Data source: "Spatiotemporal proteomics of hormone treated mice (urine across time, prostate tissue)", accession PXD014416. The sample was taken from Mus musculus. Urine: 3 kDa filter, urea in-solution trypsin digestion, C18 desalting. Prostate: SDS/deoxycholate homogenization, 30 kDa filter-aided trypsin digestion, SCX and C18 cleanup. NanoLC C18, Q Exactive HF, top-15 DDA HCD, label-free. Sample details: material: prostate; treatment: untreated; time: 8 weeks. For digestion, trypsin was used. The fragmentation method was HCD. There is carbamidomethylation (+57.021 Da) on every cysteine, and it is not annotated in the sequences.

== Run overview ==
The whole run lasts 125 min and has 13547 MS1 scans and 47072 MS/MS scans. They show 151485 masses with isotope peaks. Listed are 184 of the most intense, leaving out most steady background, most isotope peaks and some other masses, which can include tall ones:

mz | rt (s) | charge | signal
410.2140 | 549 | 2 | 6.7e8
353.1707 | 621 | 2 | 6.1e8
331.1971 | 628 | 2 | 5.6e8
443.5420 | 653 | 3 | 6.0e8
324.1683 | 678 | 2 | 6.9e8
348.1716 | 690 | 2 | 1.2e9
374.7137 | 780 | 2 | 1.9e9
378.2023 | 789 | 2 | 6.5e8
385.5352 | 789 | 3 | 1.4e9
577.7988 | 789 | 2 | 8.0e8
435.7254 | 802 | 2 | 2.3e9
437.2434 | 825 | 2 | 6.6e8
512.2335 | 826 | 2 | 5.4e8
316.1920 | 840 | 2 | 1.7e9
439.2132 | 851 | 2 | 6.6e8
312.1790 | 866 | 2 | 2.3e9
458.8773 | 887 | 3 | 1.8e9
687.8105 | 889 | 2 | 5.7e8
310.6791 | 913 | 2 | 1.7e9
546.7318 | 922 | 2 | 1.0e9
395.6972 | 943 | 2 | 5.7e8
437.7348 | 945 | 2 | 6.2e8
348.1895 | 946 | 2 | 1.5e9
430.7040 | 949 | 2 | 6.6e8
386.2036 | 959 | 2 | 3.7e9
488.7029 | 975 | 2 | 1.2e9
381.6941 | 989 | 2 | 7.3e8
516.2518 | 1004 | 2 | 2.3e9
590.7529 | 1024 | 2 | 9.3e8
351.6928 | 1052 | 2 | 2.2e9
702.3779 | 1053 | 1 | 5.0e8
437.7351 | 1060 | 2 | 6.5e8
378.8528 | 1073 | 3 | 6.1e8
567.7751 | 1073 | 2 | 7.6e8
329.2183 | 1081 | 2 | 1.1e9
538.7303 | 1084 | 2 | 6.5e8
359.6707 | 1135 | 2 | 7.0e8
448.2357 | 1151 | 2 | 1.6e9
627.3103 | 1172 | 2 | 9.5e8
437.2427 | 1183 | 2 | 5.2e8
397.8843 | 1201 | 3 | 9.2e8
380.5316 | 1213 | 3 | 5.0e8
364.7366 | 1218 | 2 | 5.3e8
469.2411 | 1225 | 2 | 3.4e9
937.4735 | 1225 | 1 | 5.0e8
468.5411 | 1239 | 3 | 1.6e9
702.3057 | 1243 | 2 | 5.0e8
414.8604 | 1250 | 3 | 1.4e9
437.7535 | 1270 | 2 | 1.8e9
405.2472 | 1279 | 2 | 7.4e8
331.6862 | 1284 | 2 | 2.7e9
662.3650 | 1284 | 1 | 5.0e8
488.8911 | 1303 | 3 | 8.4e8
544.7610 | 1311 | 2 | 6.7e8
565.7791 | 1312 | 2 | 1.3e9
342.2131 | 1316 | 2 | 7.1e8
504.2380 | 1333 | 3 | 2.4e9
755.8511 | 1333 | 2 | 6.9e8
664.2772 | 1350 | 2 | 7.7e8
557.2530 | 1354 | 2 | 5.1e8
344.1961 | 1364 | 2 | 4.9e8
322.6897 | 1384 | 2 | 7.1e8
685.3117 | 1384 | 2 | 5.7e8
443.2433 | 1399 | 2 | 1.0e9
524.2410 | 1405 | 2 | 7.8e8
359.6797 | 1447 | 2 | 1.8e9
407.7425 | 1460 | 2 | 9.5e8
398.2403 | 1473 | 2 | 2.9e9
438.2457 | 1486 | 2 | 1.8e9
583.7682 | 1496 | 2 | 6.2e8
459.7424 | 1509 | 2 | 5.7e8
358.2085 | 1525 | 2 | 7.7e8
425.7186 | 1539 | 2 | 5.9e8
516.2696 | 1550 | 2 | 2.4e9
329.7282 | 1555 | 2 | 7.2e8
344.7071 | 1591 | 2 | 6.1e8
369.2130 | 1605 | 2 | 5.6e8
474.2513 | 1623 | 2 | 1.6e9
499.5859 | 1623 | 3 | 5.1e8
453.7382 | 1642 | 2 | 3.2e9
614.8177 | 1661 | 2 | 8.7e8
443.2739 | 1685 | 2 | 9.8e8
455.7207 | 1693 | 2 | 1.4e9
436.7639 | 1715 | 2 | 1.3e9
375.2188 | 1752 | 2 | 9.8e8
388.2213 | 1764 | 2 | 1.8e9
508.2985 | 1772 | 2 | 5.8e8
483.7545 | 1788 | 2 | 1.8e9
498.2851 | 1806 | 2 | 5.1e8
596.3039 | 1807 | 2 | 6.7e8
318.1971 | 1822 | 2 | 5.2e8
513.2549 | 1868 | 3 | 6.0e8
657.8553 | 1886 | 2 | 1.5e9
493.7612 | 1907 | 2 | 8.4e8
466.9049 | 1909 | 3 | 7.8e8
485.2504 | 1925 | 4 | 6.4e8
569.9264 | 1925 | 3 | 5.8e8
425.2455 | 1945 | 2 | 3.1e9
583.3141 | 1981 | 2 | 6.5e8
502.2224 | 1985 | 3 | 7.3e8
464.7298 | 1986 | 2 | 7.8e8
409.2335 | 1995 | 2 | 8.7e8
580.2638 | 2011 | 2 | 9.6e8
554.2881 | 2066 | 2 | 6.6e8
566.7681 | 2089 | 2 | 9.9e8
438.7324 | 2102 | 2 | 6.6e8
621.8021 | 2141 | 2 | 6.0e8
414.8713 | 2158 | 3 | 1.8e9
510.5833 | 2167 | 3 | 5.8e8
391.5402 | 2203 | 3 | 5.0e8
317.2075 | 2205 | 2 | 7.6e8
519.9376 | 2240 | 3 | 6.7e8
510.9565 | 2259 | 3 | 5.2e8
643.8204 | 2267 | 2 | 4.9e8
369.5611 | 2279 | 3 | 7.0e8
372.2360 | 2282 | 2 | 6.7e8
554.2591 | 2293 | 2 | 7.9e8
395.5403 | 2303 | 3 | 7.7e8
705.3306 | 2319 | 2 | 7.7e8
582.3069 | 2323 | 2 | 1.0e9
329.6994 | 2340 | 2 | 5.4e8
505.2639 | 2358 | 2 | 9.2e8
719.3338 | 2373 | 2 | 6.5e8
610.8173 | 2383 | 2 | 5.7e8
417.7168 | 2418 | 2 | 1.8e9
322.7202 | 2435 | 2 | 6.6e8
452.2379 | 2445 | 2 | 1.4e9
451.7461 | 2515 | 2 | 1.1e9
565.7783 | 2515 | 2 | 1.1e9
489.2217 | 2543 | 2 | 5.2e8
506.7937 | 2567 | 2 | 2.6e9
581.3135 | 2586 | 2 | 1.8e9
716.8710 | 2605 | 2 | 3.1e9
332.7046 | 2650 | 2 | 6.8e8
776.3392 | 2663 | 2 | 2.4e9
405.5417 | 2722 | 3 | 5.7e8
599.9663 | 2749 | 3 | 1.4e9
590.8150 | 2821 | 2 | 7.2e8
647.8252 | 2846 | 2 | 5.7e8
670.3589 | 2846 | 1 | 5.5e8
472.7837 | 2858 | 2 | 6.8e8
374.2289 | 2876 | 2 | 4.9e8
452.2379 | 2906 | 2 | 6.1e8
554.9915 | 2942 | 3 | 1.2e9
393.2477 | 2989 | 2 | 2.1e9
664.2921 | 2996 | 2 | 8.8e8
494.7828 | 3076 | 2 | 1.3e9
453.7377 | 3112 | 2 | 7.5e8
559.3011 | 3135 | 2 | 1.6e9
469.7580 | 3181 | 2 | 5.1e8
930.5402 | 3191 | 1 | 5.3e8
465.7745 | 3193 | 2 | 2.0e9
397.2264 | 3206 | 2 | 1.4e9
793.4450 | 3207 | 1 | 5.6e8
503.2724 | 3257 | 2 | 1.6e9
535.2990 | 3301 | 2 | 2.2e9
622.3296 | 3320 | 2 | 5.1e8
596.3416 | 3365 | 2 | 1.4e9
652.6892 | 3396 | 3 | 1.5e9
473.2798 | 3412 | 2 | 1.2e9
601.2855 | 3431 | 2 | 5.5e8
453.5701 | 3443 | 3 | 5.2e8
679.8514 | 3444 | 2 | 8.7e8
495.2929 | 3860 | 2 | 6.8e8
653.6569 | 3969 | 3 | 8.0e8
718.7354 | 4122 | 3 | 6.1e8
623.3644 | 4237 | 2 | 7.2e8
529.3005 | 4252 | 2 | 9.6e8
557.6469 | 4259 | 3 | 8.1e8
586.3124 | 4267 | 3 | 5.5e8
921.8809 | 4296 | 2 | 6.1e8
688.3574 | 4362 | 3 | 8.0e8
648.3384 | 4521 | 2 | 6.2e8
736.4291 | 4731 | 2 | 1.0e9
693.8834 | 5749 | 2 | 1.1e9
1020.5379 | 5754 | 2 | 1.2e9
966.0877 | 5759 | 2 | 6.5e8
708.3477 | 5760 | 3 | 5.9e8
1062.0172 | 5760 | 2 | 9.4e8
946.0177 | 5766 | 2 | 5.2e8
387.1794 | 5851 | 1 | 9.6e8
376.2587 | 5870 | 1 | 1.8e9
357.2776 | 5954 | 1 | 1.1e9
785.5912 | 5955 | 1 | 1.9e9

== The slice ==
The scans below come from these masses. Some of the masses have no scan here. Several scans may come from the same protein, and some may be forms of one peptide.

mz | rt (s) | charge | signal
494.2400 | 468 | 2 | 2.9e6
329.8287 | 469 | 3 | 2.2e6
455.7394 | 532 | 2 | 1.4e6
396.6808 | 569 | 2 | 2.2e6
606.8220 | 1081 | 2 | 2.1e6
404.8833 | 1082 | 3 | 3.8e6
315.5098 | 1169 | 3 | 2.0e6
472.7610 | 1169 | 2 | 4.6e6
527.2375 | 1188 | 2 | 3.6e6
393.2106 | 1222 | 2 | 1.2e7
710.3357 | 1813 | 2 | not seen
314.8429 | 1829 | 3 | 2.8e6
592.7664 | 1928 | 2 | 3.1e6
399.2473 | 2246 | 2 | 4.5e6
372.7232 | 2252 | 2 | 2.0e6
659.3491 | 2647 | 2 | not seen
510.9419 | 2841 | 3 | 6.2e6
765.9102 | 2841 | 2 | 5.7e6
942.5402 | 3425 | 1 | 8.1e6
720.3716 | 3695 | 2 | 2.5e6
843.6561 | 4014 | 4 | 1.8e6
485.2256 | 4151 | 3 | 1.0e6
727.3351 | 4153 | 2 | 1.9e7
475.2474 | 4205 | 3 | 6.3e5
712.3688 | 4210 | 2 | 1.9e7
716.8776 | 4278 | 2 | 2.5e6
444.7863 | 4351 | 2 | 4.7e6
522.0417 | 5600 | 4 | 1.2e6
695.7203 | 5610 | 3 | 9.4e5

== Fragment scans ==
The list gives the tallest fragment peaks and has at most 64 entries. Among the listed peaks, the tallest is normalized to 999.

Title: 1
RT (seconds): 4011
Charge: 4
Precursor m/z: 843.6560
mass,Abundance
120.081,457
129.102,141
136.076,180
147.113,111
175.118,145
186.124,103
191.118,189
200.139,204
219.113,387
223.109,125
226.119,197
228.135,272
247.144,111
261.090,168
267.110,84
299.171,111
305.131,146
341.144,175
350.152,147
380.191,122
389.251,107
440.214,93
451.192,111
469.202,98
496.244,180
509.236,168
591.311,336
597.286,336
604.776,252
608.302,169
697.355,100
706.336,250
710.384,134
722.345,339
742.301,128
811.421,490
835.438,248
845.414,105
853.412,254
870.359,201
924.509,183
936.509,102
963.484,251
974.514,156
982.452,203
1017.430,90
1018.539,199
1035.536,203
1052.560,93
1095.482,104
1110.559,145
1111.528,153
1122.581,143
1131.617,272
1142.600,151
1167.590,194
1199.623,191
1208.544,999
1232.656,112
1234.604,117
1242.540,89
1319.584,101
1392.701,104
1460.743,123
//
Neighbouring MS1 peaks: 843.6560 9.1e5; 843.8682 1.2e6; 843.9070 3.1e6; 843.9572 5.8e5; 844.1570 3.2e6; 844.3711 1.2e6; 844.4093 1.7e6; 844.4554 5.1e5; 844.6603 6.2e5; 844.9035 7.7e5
Top hit: LEHEVNIQFPDKDDGNQPQDQITITGYEK
Estimated confidence: 99%
Peak annotations: 120.081: Imm-F | 129.102: y1-H2O | 136.076: Imm-Y | 147.113: y1 | 341.144: PQD internal | 380.191: b3 | 469.202: QPQD internal | 496.244: y4 | 509.236: b4 | 597.286: y5 | 608.302: b5 | 710.384: y6 | 722.345: b6 | 811.421: y7 | 835.438: b7 | 924.509: y8 | 963.484: b8 | 1035.536: y9-NH3 | 1052.560: y9 | 1110.559: b9 | 1167.590: y10 | 1392.701: y12

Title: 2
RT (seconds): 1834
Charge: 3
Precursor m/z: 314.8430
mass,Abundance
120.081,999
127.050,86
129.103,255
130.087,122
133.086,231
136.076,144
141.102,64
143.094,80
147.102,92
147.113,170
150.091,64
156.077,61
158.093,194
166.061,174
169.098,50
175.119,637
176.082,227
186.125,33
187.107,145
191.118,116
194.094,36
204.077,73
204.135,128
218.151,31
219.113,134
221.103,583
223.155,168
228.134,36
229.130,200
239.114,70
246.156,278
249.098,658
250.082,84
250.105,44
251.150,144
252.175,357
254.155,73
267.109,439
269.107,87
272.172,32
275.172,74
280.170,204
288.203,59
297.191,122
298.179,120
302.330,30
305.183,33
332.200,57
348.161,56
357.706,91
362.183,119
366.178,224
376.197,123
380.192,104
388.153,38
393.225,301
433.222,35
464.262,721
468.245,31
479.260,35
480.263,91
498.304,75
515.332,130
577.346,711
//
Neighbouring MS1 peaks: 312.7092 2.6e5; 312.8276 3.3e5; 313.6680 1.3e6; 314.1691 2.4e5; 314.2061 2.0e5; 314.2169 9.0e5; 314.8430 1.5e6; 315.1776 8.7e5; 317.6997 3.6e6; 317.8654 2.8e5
Top hit: VEHLAFAR
Estimated confidence: 99%
Peak annotations: 120.081: Imm-F | 158.093: y1-NH3 | 175.119: y1 | 191.118: AF-CO internal | 219.113: AF internal | 223.155: HL-CO internal | 229.130: y2-NH3 | 239.114: EH-CO internal | 246.156: y2 | 249.098: EH-H2O internal | 251.150: HL internal | 267.109: EH internal | 332.200: LAF internal | 357.706: y6^2+ | 362.183: EHL-H2O internal | 366.178: b3 | 376.197: y3-NH3 | 380.192: EHL internal | 393.225: y3 | 464.262: y4 | 479.260: b4 | 577.346: y5

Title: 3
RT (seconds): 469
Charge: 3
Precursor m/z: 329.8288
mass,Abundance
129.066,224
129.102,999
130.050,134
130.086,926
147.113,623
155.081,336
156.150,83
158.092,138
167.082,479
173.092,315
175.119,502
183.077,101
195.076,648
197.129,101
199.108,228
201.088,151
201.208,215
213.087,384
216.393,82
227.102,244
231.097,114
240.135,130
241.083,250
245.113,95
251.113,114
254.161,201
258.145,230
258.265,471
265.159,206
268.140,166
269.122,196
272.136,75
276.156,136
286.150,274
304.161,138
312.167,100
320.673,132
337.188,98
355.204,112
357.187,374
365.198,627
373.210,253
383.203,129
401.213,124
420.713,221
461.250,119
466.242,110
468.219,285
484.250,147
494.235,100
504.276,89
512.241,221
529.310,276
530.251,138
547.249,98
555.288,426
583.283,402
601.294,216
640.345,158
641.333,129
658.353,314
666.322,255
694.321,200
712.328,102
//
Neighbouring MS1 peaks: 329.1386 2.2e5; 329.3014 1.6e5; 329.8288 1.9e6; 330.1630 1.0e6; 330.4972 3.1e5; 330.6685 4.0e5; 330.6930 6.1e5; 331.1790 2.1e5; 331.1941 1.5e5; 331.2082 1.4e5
Top hit: EEAERPEK
Estimated confidence: 99%
Peak annotations: 129.102: y1-H2O | 130.086: y1-NH3 | 147.113: y1 | 231.097: a2 | 241.083: b2-H2O | 258.145: y2-H2O | 265.159: y4^2+ | 276.156: y2 | 320.673: y5-H2O^2+ | 357.187: AER internal | 365.198: y6^2+ | 373.210: y3 | 383.203: ERP internal | 420.713: y7-H2O^2+ | 529.310: y4 | 640.345: y5-H2O | 641.333: y5-NH3 | 658.353: y5 | 694.321: b6-H2O | 712.328: b6

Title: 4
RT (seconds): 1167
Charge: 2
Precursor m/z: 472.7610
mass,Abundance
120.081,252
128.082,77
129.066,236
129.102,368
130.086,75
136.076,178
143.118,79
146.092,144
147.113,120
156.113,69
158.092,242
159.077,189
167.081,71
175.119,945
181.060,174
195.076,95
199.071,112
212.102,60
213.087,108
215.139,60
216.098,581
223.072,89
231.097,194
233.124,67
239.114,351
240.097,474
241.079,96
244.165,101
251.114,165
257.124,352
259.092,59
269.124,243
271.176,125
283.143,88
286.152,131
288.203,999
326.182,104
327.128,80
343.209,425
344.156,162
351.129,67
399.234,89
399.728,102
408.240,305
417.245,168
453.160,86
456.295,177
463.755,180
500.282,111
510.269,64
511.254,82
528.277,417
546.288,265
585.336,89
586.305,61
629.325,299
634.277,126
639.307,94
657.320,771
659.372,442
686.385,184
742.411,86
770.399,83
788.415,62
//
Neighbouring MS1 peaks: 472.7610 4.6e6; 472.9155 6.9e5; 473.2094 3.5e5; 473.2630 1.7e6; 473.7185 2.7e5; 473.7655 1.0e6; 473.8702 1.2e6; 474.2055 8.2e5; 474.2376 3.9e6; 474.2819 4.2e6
Top hit: ERIEEIR
Estimated confidence: 90%
Peak annotations: 158.092: y1-NH3 | 175.119: y1 | 231.097: EE-CO internal | 241.079: EE-H2O internal | 259.092: EE internal | 269.124: b2-NH3 | 271.176: y2-NH3 | 286.152: b2 | 288.203: y2 | 399.234: b3 | 399.728: y6-NH3^2+ | 408.240: y6^2+ | 417.245: y3 | 463.755: parent-H2O^2+ | 500.282: a4 | 510.269: b4-H2O | 511.254: b4-NH3 | 528.277: b4 | 546.288: y4 | 629.325: a5 | 639.307: b5-H2O | 657.320: b5 | 659.372: y5 | 742.411: a6 | 770.399: b6

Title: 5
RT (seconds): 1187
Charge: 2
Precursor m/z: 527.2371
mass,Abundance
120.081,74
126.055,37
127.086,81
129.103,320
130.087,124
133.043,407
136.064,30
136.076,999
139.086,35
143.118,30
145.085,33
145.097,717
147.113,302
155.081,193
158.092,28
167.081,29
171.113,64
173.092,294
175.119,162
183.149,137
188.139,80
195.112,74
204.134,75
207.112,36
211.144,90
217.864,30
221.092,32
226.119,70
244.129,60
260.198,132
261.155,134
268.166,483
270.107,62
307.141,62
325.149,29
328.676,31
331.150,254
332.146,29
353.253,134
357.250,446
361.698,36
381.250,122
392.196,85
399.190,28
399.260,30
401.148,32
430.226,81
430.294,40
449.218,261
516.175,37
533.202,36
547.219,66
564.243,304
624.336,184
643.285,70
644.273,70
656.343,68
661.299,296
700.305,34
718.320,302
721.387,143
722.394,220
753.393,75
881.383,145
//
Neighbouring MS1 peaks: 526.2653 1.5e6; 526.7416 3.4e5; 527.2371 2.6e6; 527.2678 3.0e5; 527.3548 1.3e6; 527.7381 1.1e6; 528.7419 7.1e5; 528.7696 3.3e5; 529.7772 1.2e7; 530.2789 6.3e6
Top hit: TAYGPN[+0.9840]GMNK
Estimated confidence: 99%
Peak annotations: 129.103: y1-H2O | 130.087: y1-NH3 | 136.076: Imm-Y | 145.097: a2 | 147.113: y1 | 155.081: b2-H2O | 173.092: b2 | 221.092: YG internal | 244.129: y2-NH3 | 261.155: y2 | 270.107: GPN[+0.9840] internal | 331.150: y6^2+ | 392.196: y3 | 401.148: PN[+0.9840]GM internal | 449.218: y4 | 547.219: y5-NH3 | 564.243: y5 | 644.273: b7-H2O | 661.299: y6 | 718.320: y7 | 881.383: y8

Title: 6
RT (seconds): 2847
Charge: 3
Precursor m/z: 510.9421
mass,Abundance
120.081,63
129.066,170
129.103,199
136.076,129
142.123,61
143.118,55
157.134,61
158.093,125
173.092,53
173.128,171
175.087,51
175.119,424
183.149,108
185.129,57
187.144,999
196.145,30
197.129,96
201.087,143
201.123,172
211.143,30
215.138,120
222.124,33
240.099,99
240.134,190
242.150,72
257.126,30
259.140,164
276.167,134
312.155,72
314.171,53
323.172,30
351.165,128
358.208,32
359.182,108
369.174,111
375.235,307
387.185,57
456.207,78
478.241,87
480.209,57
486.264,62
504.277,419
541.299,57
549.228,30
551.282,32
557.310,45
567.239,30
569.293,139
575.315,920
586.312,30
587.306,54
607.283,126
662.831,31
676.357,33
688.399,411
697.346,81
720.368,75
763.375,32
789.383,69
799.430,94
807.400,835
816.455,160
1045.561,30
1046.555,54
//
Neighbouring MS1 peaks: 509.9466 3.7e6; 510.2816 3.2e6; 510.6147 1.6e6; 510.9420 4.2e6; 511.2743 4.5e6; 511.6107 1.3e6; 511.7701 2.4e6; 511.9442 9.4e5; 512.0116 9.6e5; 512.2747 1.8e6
Top hit: EKESLQQLAEVTR
Estimated confidence: 99%
Peak annotations: 157.134: LA-CO internal | 158.093: y1-NH3 | 173.092: AE-CO internal | 173.128: SL-CO internal | 175.119: y1 | 185.129: LA internal | 201.087: AE internal | 201.123: SL internal | 240.134: b2-H2O | 242.150: LQ internal | 257.126: QQ internal | 259.140: y2-NH3 | 276.167: y2 | 314.171: LAE internal | 358.208: y3-NH3 | 369.174: b3-H2O | 375.235: y3 | 387.185: b3 | 456.207: b4-H2O | 486.264: y4-H2O | 504.277: y4 | 557.310: y5-H2O | 569.293: b5-H2O | 575.315: y5 | 587.306: b5 | 688.399: y6 | 697.346: b6-H2O | 799.430: y7-NH3 | 816.455: y7

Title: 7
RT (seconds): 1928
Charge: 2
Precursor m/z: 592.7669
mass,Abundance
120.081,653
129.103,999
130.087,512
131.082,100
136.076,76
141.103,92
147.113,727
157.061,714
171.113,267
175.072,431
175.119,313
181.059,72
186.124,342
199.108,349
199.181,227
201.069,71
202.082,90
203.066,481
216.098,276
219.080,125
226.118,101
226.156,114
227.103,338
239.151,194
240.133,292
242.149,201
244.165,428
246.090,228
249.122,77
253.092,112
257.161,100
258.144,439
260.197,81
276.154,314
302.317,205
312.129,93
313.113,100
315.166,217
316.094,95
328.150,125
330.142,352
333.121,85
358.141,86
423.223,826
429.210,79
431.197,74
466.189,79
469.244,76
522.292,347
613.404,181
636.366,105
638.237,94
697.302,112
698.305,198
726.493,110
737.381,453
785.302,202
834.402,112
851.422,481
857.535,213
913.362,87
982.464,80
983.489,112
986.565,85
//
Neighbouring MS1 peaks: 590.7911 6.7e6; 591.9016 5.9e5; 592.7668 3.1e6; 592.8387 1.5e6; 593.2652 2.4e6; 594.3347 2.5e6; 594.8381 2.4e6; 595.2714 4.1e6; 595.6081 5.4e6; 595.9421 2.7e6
Top hit: SDMNSQVFEK
Estimated confidence: 99%
Peak annotations: 120.081: Imm-F | 129.103: y1-H2O | 130.087: y1-NH3 | 147.113: y1 | 175.072: a2 | 203.066: b2 | 258.144: y2-H2O | 276.154: y2 | 312.129: NSQ-H2O internal | 315.166: SQV internal | 316.094: b3-H2O | 330.142: NSQ internal | 333.121: MNS internal | 423.223: y3 | 429.210: NSQV internal | 522.292: y4 | 737.381: y6 | 834.402: y7-NH3 | 851.422: y7 | 982.464: y8

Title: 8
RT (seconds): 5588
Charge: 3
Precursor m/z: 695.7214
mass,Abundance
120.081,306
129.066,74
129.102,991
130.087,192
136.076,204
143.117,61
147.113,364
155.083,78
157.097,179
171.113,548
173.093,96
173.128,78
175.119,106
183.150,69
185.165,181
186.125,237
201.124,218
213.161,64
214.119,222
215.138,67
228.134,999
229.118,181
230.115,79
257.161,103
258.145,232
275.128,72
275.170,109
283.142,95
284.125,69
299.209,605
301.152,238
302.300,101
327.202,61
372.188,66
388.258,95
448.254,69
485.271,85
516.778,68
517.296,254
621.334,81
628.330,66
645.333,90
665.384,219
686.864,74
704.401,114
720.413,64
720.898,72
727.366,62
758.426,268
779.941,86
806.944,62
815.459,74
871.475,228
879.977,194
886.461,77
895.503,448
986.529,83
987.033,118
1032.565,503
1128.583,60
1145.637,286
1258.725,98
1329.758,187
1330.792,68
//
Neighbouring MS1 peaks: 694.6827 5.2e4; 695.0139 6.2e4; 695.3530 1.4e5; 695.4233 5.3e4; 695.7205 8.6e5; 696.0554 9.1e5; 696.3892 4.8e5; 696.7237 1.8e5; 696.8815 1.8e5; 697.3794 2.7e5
Top hit: LGGVEATQALIHHLQELQK
Estimated confidence: 99%
Peak annotations: 129.102: y1-H2O | 130.087: y1-NH3 | 143.117: a2 | 147.113: y1 | 155.083: AT-H2O internal | 157.097: GV internal | 171.113: b2 | 173.093: AT internal | 201.124: VE-CO internal | 214.119: GGV internal | 228.134: b3 | 229.118: VE internal | 230.115: TQ internal | 257.161: y2-H2O | 258.145: y2-NH3 | 275.170: y2 | 283.142: ATQ-H2O internal | 299.209: a4 | 301.152: ATQ internal | 327.202: b4 | 372.188: ATQA internal | 388.258: y3 | 448.254: y7^2+ | 516.778: y8^2+ | 517.296: y4 | 628.330: b7 | 665.384: y11^2+ | 720.413: y12-H2O^2+ | 720.898: b14^2+ | 758.426: y6 | 779.941: y13^2+ | 806.944: y14-NH3^2+ | 815.459: y14^2+ | 871.475: y15-NH3^2+ | 879.977: y15^2+ | 895.503: y7 | 986.529: y18^2+ | 987.033: y18^2+ iso1 | 1032.565: y8 | 1145.637: y9 | 1258.725: y10 | 1329.758: y11

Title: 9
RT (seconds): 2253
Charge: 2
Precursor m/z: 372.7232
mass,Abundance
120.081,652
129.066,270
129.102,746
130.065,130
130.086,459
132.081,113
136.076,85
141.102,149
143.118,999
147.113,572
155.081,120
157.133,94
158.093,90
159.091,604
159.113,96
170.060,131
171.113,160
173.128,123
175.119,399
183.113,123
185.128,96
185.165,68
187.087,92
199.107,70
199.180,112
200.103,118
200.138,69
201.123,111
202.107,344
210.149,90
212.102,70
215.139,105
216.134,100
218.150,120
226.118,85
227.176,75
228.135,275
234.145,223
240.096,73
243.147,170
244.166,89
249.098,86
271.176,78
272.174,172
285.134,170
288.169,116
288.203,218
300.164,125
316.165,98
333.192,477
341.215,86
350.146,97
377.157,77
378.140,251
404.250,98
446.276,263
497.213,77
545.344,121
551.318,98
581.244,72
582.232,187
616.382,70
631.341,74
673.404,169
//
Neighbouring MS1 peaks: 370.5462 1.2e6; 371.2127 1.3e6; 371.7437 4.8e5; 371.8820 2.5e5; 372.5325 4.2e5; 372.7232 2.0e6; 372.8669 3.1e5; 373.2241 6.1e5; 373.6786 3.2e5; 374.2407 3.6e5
Top hit: AGAVLWK
Estimated confidence: 99%
Peak annotations: 129.066: b2 | 129.102: y1-H2O | 130.086: y1-NH3 | 147.113: y1 | 159.091: Imm-W | 200.103: b3 | 228.135: GAV internal | 316.165: y2-NH3 | 333.192: y2 | 446.276: y3 | 545.344: y4 | 616.382: y5 | 673.404: y6

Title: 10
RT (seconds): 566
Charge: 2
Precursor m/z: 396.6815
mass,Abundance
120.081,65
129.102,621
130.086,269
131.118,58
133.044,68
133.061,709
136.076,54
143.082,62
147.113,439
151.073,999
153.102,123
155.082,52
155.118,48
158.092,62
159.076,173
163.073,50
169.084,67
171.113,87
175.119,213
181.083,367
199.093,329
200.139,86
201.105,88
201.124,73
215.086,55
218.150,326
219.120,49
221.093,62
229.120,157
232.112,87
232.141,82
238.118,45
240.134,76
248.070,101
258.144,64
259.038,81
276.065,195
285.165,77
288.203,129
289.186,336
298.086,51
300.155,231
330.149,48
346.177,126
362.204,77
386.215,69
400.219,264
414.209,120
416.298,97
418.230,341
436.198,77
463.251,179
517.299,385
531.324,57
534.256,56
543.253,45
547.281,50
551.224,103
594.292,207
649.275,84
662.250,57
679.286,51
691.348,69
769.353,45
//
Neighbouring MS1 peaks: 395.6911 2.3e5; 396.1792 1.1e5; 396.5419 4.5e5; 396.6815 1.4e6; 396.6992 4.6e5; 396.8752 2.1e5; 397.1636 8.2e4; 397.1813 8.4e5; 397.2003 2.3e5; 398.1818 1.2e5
Top hit: DCVEAAK
Estimated confidence: 99%
Peak annotations: 129.102: y1-H2O | 130.086: y1-NH3 | 133.044: Imm-C(cam) | 147.113: y1 | 200.139: y2-H2O | 201.105: y4-NH3^2+ | 201.124: y2-NH3 | 218.150: y2 | 248.070: a2 | 276.065: b2 | 289.186: y3 | 300.155: VEA internal | 400.219: y4-H2O | 418.230: y4 | 517.299: y5
Likely co-fragmented peptide: TPMTSQK (2+), giving 330.149: b3 | 362.204: y3 | 463.251: y4 | 594.292: y5 | 691.348: y6

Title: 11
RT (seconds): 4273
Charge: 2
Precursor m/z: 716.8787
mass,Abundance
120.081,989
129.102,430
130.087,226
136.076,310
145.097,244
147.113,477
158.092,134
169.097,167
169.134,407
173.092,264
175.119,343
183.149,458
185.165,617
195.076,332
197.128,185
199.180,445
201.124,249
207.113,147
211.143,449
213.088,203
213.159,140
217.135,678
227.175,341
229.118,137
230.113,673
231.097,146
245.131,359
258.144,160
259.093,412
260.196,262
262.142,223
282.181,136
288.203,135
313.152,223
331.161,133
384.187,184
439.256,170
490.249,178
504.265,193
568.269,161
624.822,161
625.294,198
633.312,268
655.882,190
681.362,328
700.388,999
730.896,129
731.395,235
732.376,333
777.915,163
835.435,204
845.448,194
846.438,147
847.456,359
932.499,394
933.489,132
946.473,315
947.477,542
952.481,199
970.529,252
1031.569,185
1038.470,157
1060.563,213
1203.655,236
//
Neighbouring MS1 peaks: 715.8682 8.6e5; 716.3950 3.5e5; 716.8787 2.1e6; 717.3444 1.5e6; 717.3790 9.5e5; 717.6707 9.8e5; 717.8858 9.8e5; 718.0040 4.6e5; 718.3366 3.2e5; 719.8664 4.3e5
Top hit: TQTAVSIVEEDLK
Estimated confidence: 99%
Peak annotations: 129.102: y1-H2O | 130.087: y1-NH3 | 147.113: y1 | 213.088: b2-NH3 | 230.113: b2 | 258.144: AVS internal | 260.196: y2 | 313.152: b3-H2O | 331.161: b3 | 384.187: b4-H2O | 504.265: y4 | 633.312: y5 | 732.376: y6 | 932.499: y8 | 1031.569: y9 | 1203.655: y11

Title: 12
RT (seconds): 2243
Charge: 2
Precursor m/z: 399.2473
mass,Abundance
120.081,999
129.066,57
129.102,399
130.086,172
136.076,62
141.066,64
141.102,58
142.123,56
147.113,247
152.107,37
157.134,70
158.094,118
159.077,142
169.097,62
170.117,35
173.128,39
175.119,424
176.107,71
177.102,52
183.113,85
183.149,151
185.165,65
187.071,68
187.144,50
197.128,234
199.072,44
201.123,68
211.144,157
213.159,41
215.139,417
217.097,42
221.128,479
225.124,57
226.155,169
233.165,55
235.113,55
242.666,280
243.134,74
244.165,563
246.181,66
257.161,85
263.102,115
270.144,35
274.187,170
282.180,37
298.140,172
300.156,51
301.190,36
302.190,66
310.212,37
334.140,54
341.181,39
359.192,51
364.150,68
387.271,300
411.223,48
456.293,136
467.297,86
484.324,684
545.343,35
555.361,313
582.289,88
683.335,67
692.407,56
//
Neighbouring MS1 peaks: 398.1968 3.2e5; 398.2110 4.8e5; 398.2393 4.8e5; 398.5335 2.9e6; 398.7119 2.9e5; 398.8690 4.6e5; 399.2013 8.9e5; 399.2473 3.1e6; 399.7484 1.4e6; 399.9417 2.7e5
Top hit: ELAPLVR
Estimated confidence: 99%
Peak annotations: 158.094: y1-NH3 | 175.119: y1 | 215.139: a2 | 225.124: b2-H2O | 242.666: y4^2+ | 243.134: b2 | 257.161: y2-NH3 | 274.187: y2 | 282.180: LAP internal | 310.212: PLV internal | 387.271: y3 | 411.223: b4 | 467.297: y4-NH3 | 484.324: y4 | 555.361: y5

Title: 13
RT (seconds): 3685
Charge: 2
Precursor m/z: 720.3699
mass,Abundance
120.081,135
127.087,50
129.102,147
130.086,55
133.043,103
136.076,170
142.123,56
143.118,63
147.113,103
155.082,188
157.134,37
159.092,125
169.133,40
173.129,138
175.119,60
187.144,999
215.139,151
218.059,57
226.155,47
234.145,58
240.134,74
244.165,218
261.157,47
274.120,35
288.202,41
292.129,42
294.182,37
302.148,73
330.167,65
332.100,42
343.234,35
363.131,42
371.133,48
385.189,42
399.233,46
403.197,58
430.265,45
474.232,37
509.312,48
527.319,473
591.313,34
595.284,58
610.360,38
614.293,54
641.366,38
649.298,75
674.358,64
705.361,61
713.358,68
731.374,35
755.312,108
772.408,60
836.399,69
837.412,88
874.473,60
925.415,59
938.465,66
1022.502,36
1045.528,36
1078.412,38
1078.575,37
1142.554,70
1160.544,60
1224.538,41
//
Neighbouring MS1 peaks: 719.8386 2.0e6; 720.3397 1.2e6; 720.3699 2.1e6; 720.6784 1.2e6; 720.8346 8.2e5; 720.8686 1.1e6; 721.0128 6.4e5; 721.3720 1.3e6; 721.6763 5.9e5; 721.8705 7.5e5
Top hit: SLPGFTYM[+15.9949]PPVSK
Estimated confidence: 90%
Peak annotations: 120.081: Imm-F | 129.102: y1-H2O | 130.086: y1-NH3 | 136.076: Imm-Y | 147.113: y1 | 173.129: a2 | 234.145: y2 | 294.182: PPV internal | 302.148: PGF internal | 403.197: PGFT internal | 430.265: y4 | 509.312: y5-H2O | 527.319: y5 | 610.360: y6-CH4SO | 674.358: y6 | 837.412: y7 | 874.473: y8-CH4SO | 938.465: y8 | 1142.554: y10

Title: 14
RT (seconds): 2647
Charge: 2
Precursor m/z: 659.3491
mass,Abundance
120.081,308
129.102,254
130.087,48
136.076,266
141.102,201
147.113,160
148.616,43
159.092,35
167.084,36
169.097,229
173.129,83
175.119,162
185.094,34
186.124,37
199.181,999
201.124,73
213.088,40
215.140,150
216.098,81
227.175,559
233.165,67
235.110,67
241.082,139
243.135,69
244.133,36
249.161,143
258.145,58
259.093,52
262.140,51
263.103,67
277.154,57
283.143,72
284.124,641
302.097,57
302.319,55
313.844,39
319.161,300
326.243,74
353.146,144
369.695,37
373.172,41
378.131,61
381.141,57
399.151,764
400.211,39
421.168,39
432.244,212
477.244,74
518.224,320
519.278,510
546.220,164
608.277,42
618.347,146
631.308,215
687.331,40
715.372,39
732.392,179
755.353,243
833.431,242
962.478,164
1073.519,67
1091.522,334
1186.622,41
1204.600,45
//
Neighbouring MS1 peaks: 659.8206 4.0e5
Top hit: ILEETNVSLGDK
Estimated confidence: 99%
Peak annotations: 129.102: y1-H2O | 130.087: y1-NH3 | 147.113: y1 | 173.129: SL-CO internal | 199.181: a2 | 201.124: SL internal | 215.140: LE-CO internal | 216.098: TN internal | 227.175: b2 | 241.082: EE-H2O internal | 243.135: LE internal | 258.145: SLG internal | 259.093: EE internal | 262.140: y2 | 319.161: y3 | 373.172: SLGD internal | 432.244: y4 | 519.278: y5 | 618.347: y6 | 732.392: y7 | 833.431: y8 | 962.478: y9 | 1073.519: y10-H2O | 1091.522: y10 | 1204.600: y11

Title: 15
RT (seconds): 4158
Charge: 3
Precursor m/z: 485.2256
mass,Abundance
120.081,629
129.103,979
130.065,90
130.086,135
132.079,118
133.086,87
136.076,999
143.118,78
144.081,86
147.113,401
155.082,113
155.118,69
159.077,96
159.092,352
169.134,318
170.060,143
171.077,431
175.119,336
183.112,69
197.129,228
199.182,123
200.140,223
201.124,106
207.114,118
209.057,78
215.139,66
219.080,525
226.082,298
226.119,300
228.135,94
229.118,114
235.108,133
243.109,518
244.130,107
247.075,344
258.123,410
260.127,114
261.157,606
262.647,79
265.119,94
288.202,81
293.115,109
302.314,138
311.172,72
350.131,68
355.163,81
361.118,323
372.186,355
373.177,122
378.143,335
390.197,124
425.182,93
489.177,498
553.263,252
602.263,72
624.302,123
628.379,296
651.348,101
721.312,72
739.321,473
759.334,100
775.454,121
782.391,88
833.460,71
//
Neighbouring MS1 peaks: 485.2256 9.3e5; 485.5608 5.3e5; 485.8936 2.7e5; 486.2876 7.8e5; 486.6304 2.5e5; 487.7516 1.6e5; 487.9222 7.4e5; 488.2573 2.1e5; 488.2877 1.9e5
Top hit: DMNQILDAYENK
Estimated confidence: 99%
Peak annotations: 129.103: y1-H2O | 130.086: y1-NH3 | 136.076: Imm-Y | 147.113: y1 | 219.080: a2 | 244.130: y2-NH3 | 247.075: b2 | 261.157: y2 | 361.118: b3 | 372.186: y3-H2O | 373.177: y3-NH3 | 390.197: y3 | 489.177: b4 | 553.263: y4 | 602.263: b5 | 624.302: y5 | 721.312: y6-H2O | 739.321: y6

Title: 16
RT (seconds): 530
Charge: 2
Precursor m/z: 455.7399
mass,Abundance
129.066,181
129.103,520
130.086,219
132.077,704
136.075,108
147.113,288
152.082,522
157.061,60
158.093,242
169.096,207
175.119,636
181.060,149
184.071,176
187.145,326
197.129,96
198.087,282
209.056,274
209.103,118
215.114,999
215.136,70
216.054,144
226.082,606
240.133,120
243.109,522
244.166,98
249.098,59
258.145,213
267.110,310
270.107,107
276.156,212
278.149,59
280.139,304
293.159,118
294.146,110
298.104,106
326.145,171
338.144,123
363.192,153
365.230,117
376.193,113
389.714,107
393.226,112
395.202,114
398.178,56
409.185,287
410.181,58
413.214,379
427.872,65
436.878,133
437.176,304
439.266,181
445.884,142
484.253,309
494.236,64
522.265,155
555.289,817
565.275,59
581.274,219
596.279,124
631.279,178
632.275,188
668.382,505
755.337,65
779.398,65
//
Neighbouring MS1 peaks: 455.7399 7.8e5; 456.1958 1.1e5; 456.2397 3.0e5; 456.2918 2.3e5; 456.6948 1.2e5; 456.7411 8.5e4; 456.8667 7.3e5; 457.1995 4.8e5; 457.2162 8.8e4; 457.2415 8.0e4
Top hit: NQIAAHEK
Estimated confidence: 99%
Peak annotations: 129.103: y1-H2O | 130.086: y1-NH3 | 147.113: y1 | 215.114: a2 | 226.082: b2-NH3 | 243.109: b2 | 258.145: y2-H2O | 276.156: y2 | 278.149: y5^2+ | 280.139: AAH internal | 338.144: AHE internal | 389.714: y7-H2O^2+ | 393.226: IAAH internal | 395.202: y3-H2O | 409.185: AAHE internal | 413.214: y3 | 484.253: y4 | 555.289: y5 | 779.398: y7-NH3

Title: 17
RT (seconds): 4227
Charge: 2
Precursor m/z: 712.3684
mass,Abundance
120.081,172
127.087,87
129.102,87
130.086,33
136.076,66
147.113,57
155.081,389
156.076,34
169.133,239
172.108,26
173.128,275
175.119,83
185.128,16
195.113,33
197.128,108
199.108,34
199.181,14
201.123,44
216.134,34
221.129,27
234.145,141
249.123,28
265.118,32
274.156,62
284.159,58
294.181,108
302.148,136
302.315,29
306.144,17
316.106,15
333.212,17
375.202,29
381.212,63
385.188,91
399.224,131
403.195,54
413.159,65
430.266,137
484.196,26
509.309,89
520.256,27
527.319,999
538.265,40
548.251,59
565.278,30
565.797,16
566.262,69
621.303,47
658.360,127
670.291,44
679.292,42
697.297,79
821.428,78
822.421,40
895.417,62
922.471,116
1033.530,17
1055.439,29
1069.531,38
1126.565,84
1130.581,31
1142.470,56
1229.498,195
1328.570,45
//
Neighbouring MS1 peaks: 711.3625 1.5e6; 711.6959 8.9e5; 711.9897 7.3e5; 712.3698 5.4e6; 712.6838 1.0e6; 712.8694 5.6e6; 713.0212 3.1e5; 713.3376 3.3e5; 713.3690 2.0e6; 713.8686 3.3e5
Relative to scan 13, the neutral mass is about 16.00 Da lighter. Shared peaks include that scan's y1, y2, y4 and y5. Shifted by that mass: scan 13's y6 to 658.360, y8 to 922.471, y10 to 1126.565.
Top hit: SLPGFTYMPPVSK
Estimated confidence: 99%
Peak annotations: 120.081: Imm-F | 127.087: PG-CO internal | 129.102: y1-H2O | 130.086: y1-NH3 | 136.076: Imm-Y | 147.113: y1 | 155.081: PG internal | 169.133: PV-CO internal | 173.128: a2 | 195.113: PP internal | 197.128: PV internal | 201.123: b2 | 216.134: y2-H2O | 221.129: FT-CO internal | 234.145: y2 | 249.123: FT internal | 265.118: TY internal | 284.159: PVS internal | 294.181: PPV internal | 302.148: PGF internal | 306.144: GFT internal | 333.212: y3 | 381.212: PPVS internal | 403.195: PGFT internal | 430.266: y4 | 509.309: y5-H2O | 527.319: y5 | 566.262: PGFTY internal | 658.360: y6 | 697.297: PGFTYM internal | 821.428: y7 | 922.471: y8 | 1069.531: y9 | 1126.565: y10

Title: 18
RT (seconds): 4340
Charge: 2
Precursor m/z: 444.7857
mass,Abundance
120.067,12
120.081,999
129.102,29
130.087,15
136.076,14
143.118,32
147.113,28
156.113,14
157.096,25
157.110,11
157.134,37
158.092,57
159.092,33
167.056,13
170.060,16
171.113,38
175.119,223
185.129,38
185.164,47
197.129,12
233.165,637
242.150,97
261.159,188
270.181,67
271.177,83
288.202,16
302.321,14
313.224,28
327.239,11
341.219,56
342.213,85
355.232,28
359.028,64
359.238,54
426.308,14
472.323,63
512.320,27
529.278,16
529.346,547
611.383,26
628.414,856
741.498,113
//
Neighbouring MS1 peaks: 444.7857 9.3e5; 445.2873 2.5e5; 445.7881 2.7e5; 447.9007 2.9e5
Top hit: FLVGLALR
Estimated confidence: 99%
Peak annotations: 120.081: Imm-F | 129.102: VG-CO internal | 143.118: GL-CO internal | 157.096: VG internal | 157.110: y1-H2O | 157.134: LA-CO internal | 158.092: y1-NH3 | 171.113: GL internal | 175.119: y1 | 185.129: LA internal | 233.165: a2 | 242.150: GLA internal | 261.159: b2 | 270.181: LVG internal | 271.177: y2-NH3 | 288.202: y2 | 341.219: VGLA internal | 355.232: GLAL internal | 359.238: y3 | 472.323: y4 | 512.320: b5-H2O | 529.346: y5 | 611.383: y6-NH3 | 628.414: y6 | 741.498: y7

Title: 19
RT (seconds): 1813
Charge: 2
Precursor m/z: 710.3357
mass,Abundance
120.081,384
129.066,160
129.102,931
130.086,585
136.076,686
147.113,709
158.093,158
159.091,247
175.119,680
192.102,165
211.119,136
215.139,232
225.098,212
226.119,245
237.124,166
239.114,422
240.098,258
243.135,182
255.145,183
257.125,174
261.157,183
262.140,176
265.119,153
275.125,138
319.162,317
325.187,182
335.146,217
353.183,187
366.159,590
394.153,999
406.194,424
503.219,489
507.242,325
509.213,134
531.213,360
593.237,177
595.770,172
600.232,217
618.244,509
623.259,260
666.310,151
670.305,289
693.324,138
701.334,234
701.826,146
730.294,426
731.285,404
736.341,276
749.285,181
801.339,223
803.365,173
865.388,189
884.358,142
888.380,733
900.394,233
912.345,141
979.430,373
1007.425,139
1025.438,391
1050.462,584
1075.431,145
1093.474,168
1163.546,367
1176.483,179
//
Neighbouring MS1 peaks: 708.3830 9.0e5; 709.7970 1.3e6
Top hit: QQIANELNSSCR
Estimated confidence: 99%
Peak annotations: 158.093: y1-NH3 | 175.119: y1 | 239.114: b2-H2O | 240.098: b2-NH3 | 257.125: b2 | 335.146: y2 | 353.183: b3-NH3 | 509.213: y4 | 623.259: y5 | 701.334: parent-H2O^2+ | 701.826: parent-NH3^2+ | 736.341: y6 | 865.388: y7 | 979.430: y8 | 1050.462: y9 | 1163.546: y10

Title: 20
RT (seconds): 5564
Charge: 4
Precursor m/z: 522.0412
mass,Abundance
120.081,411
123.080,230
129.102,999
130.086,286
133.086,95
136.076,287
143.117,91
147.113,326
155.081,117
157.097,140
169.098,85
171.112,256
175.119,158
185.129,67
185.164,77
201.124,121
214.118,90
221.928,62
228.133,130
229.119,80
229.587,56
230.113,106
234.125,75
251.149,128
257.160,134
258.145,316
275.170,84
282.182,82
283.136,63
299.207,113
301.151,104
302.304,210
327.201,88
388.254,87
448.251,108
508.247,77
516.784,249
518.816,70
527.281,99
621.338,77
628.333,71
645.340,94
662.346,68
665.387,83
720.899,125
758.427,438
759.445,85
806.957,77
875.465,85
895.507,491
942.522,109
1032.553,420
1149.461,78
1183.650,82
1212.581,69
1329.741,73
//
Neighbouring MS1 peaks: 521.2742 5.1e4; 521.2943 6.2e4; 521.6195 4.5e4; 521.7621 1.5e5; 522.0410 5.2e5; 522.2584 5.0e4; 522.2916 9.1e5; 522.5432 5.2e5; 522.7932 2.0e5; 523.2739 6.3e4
Same neutral mass as scan 8, at another charge and at about the same time. The peaks in common include scan 8's y3, y6, y7, y7^2+, y8, y8^2+, y11 and y11^2+.
Top hit: LGGVEATQALIHHLQELQK
Estimated confidence: 99%
Peak annotations: 129.102: y1-H2O | 130.086: y1-NH3 | 143.117: a2 | 147.113: y1 | 157.097: GV internal | 171.112: b2 | 185.129: AL internal | 201.124: VE-CO internal | 214.118: GGV internal | 228.133: b3 | 229.119: VE internal | 230.113: TQ internal | 251.149: IH internal | 257.160: y2-H2O | 258.145: y2-NH3 | 275.170: y2 | 299.207: a4 | 301.151: ATQ internal | 327.201: b4 | 388.254: y3 | 448.251: y7^2+ | 508.247: HLQE internal | 516.784: y8^2+ | 527.281: b6 | 628.333: b7 | 665.387: y11^2+ | 720.899: b14^2+ | 758.427: y6 | 895.507: y7 | 1032.553: y8 | 1329.741: y11

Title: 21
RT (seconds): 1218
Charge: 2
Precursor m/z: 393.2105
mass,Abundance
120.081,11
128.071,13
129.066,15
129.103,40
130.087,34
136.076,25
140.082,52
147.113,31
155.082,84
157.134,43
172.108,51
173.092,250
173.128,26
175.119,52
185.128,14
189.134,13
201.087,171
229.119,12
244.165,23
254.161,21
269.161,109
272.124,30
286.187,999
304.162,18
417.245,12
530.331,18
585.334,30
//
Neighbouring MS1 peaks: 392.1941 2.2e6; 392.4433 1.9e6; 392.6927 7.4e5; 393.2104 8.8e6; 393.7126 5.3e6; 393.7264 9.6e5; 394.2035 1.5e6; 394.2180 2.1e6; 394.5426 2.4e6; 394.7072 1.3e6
Top hit: EAAAAQPK
Estimated confidence: 95%
Peak annotations: 129.103: y1-H2O | 130.087: y1-NH3 | 147.113: y1 | 173.092: a2 | 201.087: b2 | 244.165: y2 | 272.124: b3 | 585.334: y6

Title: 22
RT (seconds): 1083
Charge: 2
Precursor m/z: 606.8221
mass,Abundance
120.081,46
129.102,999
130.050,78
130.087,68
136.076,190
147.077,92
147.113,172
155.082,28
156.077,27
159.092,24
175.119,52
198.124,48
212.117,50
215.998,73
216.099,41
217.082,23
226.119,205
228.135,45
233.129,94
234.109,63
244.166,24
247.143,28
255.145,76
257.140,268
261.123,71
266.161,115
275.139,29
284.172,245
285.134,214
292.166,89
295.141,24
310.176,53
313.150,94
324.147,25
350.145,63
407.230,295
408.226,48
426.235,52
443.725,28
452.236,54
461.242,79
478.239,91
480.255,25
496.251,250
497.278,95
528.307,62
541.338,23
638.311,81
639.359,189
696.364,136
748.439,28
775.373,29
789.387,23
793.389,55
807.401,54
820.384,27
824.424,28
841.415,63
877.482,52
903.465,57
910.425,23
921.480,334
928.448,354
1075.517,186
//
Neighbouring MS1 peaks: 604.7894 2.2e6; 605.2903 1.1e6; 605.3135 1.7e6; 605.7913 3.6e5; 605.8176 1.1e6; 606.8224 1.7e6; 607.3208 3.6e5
Top hit: YKPQSLPDHK
Estimated confidence: 99%
Peak annotations: 129.102: y1-H2O | 130.087: y1-NH3 | 136.076: Imm-Y | 147.113: y1 | 266.161: y2-H2O | 275.139: b2-NH3 | 284.172: y2 | 292.166: b2 | 295.141: PQS-H2O internal | 313.150: PQS internal | 350.145: PDH internal | 426.235: PQSL internal | 452.236: y8-H2O^2+ | 461.242: y8^2+ | 478.239: y4-H2O | 496.251: y4 | 638.311: PQSLPD internal | 696.364: y6 | 807.401: y7-NH3 | 824.424: y7 | 903.465: y8-H2O | 921.480: y8

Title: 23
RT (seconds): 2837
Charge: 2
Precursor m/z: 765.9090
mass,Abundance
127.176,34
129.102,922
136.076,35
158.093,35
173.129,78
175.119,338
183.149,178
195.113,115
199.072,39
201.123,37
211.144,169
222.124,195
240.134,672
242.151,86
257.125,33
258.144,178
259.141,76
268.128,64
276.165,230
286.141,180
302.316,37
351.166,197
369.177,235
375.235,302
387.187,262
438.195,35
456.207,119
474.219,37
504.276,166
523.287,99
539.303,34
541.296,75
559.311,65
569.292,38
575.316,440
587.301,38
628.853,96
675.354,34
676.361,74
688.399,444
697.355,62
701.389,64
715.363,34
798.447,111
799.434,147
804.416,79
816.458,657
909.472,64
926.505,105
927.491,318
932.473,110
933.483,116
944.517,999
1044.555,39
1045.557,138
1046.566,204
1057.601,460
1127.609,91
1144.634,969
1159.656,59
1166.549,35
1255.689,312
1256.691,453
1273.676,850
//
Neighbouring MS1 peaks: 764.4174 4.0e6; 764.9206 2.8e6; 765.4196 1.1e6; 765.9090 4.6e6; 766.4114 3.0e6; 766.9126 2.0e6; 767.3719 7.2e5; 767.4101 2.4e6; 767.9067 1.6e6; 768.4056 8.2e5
Same neutral mass as scan 6, in a different charge state and at about the same time. Recurring here: scan 6's b5, y1, y2, y3, y4, y5, y6 and y7.
Top hit: EKESLQQLAEVTR
Estimated confidence: 99%
Peak annotations: 158.093: y1-NH3 | 173.129: SL-CO internal | 175.119: y1 | 201.123: SL internal | 240.134: b2-H2O | 242.151: LQ internal | 257.125: QQ internal | 258.144: b2 | 259.141: y2-NH3 | 276.165: y2 | 369.177: b3-H2O | 375.235: y3 | 387.187: b3 | 456.207: b4-H2O | 474.219: b4 | 504.276: y4 | 559.311: a5 | 569.292: b5-H2O | 575.316: y5 | 587.301: b5 | 688.399: y6 | 697.355: b6-H2O | 701.389: y12^2+ | 715.363: b6 | 798.447: y7-H2O | 799.434: y7-NH3 | 816.458: y7 | 926.505: y8-H2O | 927.491: y8-NH3 | 944.517: y8 | 1057.601: y9 | 1127.609: y10-NH3 | 1144.634: y10 | 1273.676: y11

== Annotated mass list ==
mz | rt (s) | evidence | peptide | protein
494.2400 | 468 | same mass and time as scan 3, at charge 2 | EEAERPEK | Prkcsh
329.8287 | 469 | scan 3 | EEAERPEK | Prkcsh
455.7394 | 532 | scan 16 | NQIAAHEK | Mia3
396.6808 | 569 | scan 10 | DCVEAAK | Hdlbp
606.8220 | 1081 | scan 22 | YKPQSLPDHK | Fuca1
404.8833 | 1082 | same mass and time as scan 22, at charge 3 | YKPQSLPDHK | Fuca1
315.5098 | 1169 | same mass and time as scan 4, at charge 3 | ERIEEIR | -
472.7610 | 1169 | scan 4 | ERIEEIR | -
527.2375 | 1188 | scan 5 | TAYGPN[+0.9840]GMNK | Cct8
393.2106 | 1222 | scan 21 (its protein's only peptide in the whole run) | EAAAAQPK | Pdilt (rests on one peptide)
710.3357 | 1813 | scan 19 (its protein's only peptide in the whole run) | QQIANELNSSCR | Washc5 (rests on one peptide)
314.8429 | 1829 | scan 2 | VEHLAFAR | Prom2
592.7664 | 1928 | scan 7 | SDMNSQVFEK | Mia3
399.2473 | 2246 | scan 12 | ELAPLVR | Prom2
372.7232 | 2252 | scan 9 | AGAVLWK | Prom2
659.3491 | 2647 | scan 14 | ILEETNVSLGDK | Mia3
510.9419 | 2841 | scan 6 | EKESLQQLAEVTR | Prkcsh
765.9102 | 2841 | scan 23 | EKESLQQLAEVTR | Prkcsh
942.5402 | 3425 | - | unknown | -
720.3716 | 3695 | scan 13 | SLPGFTYM[+15.9949]PPVSK | Apof
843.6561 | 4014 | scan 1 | LEHEVNIQFPDKDDGNQPQDQITITGYEK | Hdlbp
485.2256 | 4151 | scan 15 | DMNQILDAYENK | Wars1
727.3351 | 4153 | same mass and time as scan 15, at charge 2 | DMNQILDAYENK | Wars1
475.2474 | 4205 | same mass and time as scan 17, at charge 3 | SLPGFTYMPPVSK | Apof
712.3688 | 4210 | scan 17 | SLPGFTYMPPVSK | Apof
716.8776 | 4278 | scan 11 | TQTAVSIVEEDLK | Mia3
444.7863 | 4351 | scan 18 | FLVGLALR | Apof
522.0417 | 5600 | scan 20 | LGGVEATQALIHHLQELQK | Apof
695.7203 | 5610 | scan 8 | LGGVEATQALIHHLQELQK | Apof

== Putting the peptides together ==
- Scans 1 and 10: 2 peptides of Vigilin (Hdlbp, Q8VDJ3). These scans cover residues 854-860 and 1080-1108 of its 1268 residues.
- Scans 2, 9 and 12: 3 peptides of Prominin-2 (Prom2, Q3UUY6). These scans cover residues 36-43, 49-55 and 553-559 of its 835 residues.
- Scans 3, 6 and 23: 2 peptides of Glucosidase 2 subunit beta (Prkcsh, O08795). These scans cover residues 123-135 and 181-188 of its 521 residues.
- Scans 7, 11, 14 and 16: 4 peptides of Transport and Golgi organization protein 1 homolog (Mia3, Q8BI84). These scans cover residues 732-741, 1298-1309, 1487-1499 and 1616-1623 of its 1930 residues.
- Scans 8, 13, 17, 18 and 20: 3 peptides of Apolipoprotein F (Apof, Q91V80). These scans cover residues 62-82 and 104-122 of its 315 residues.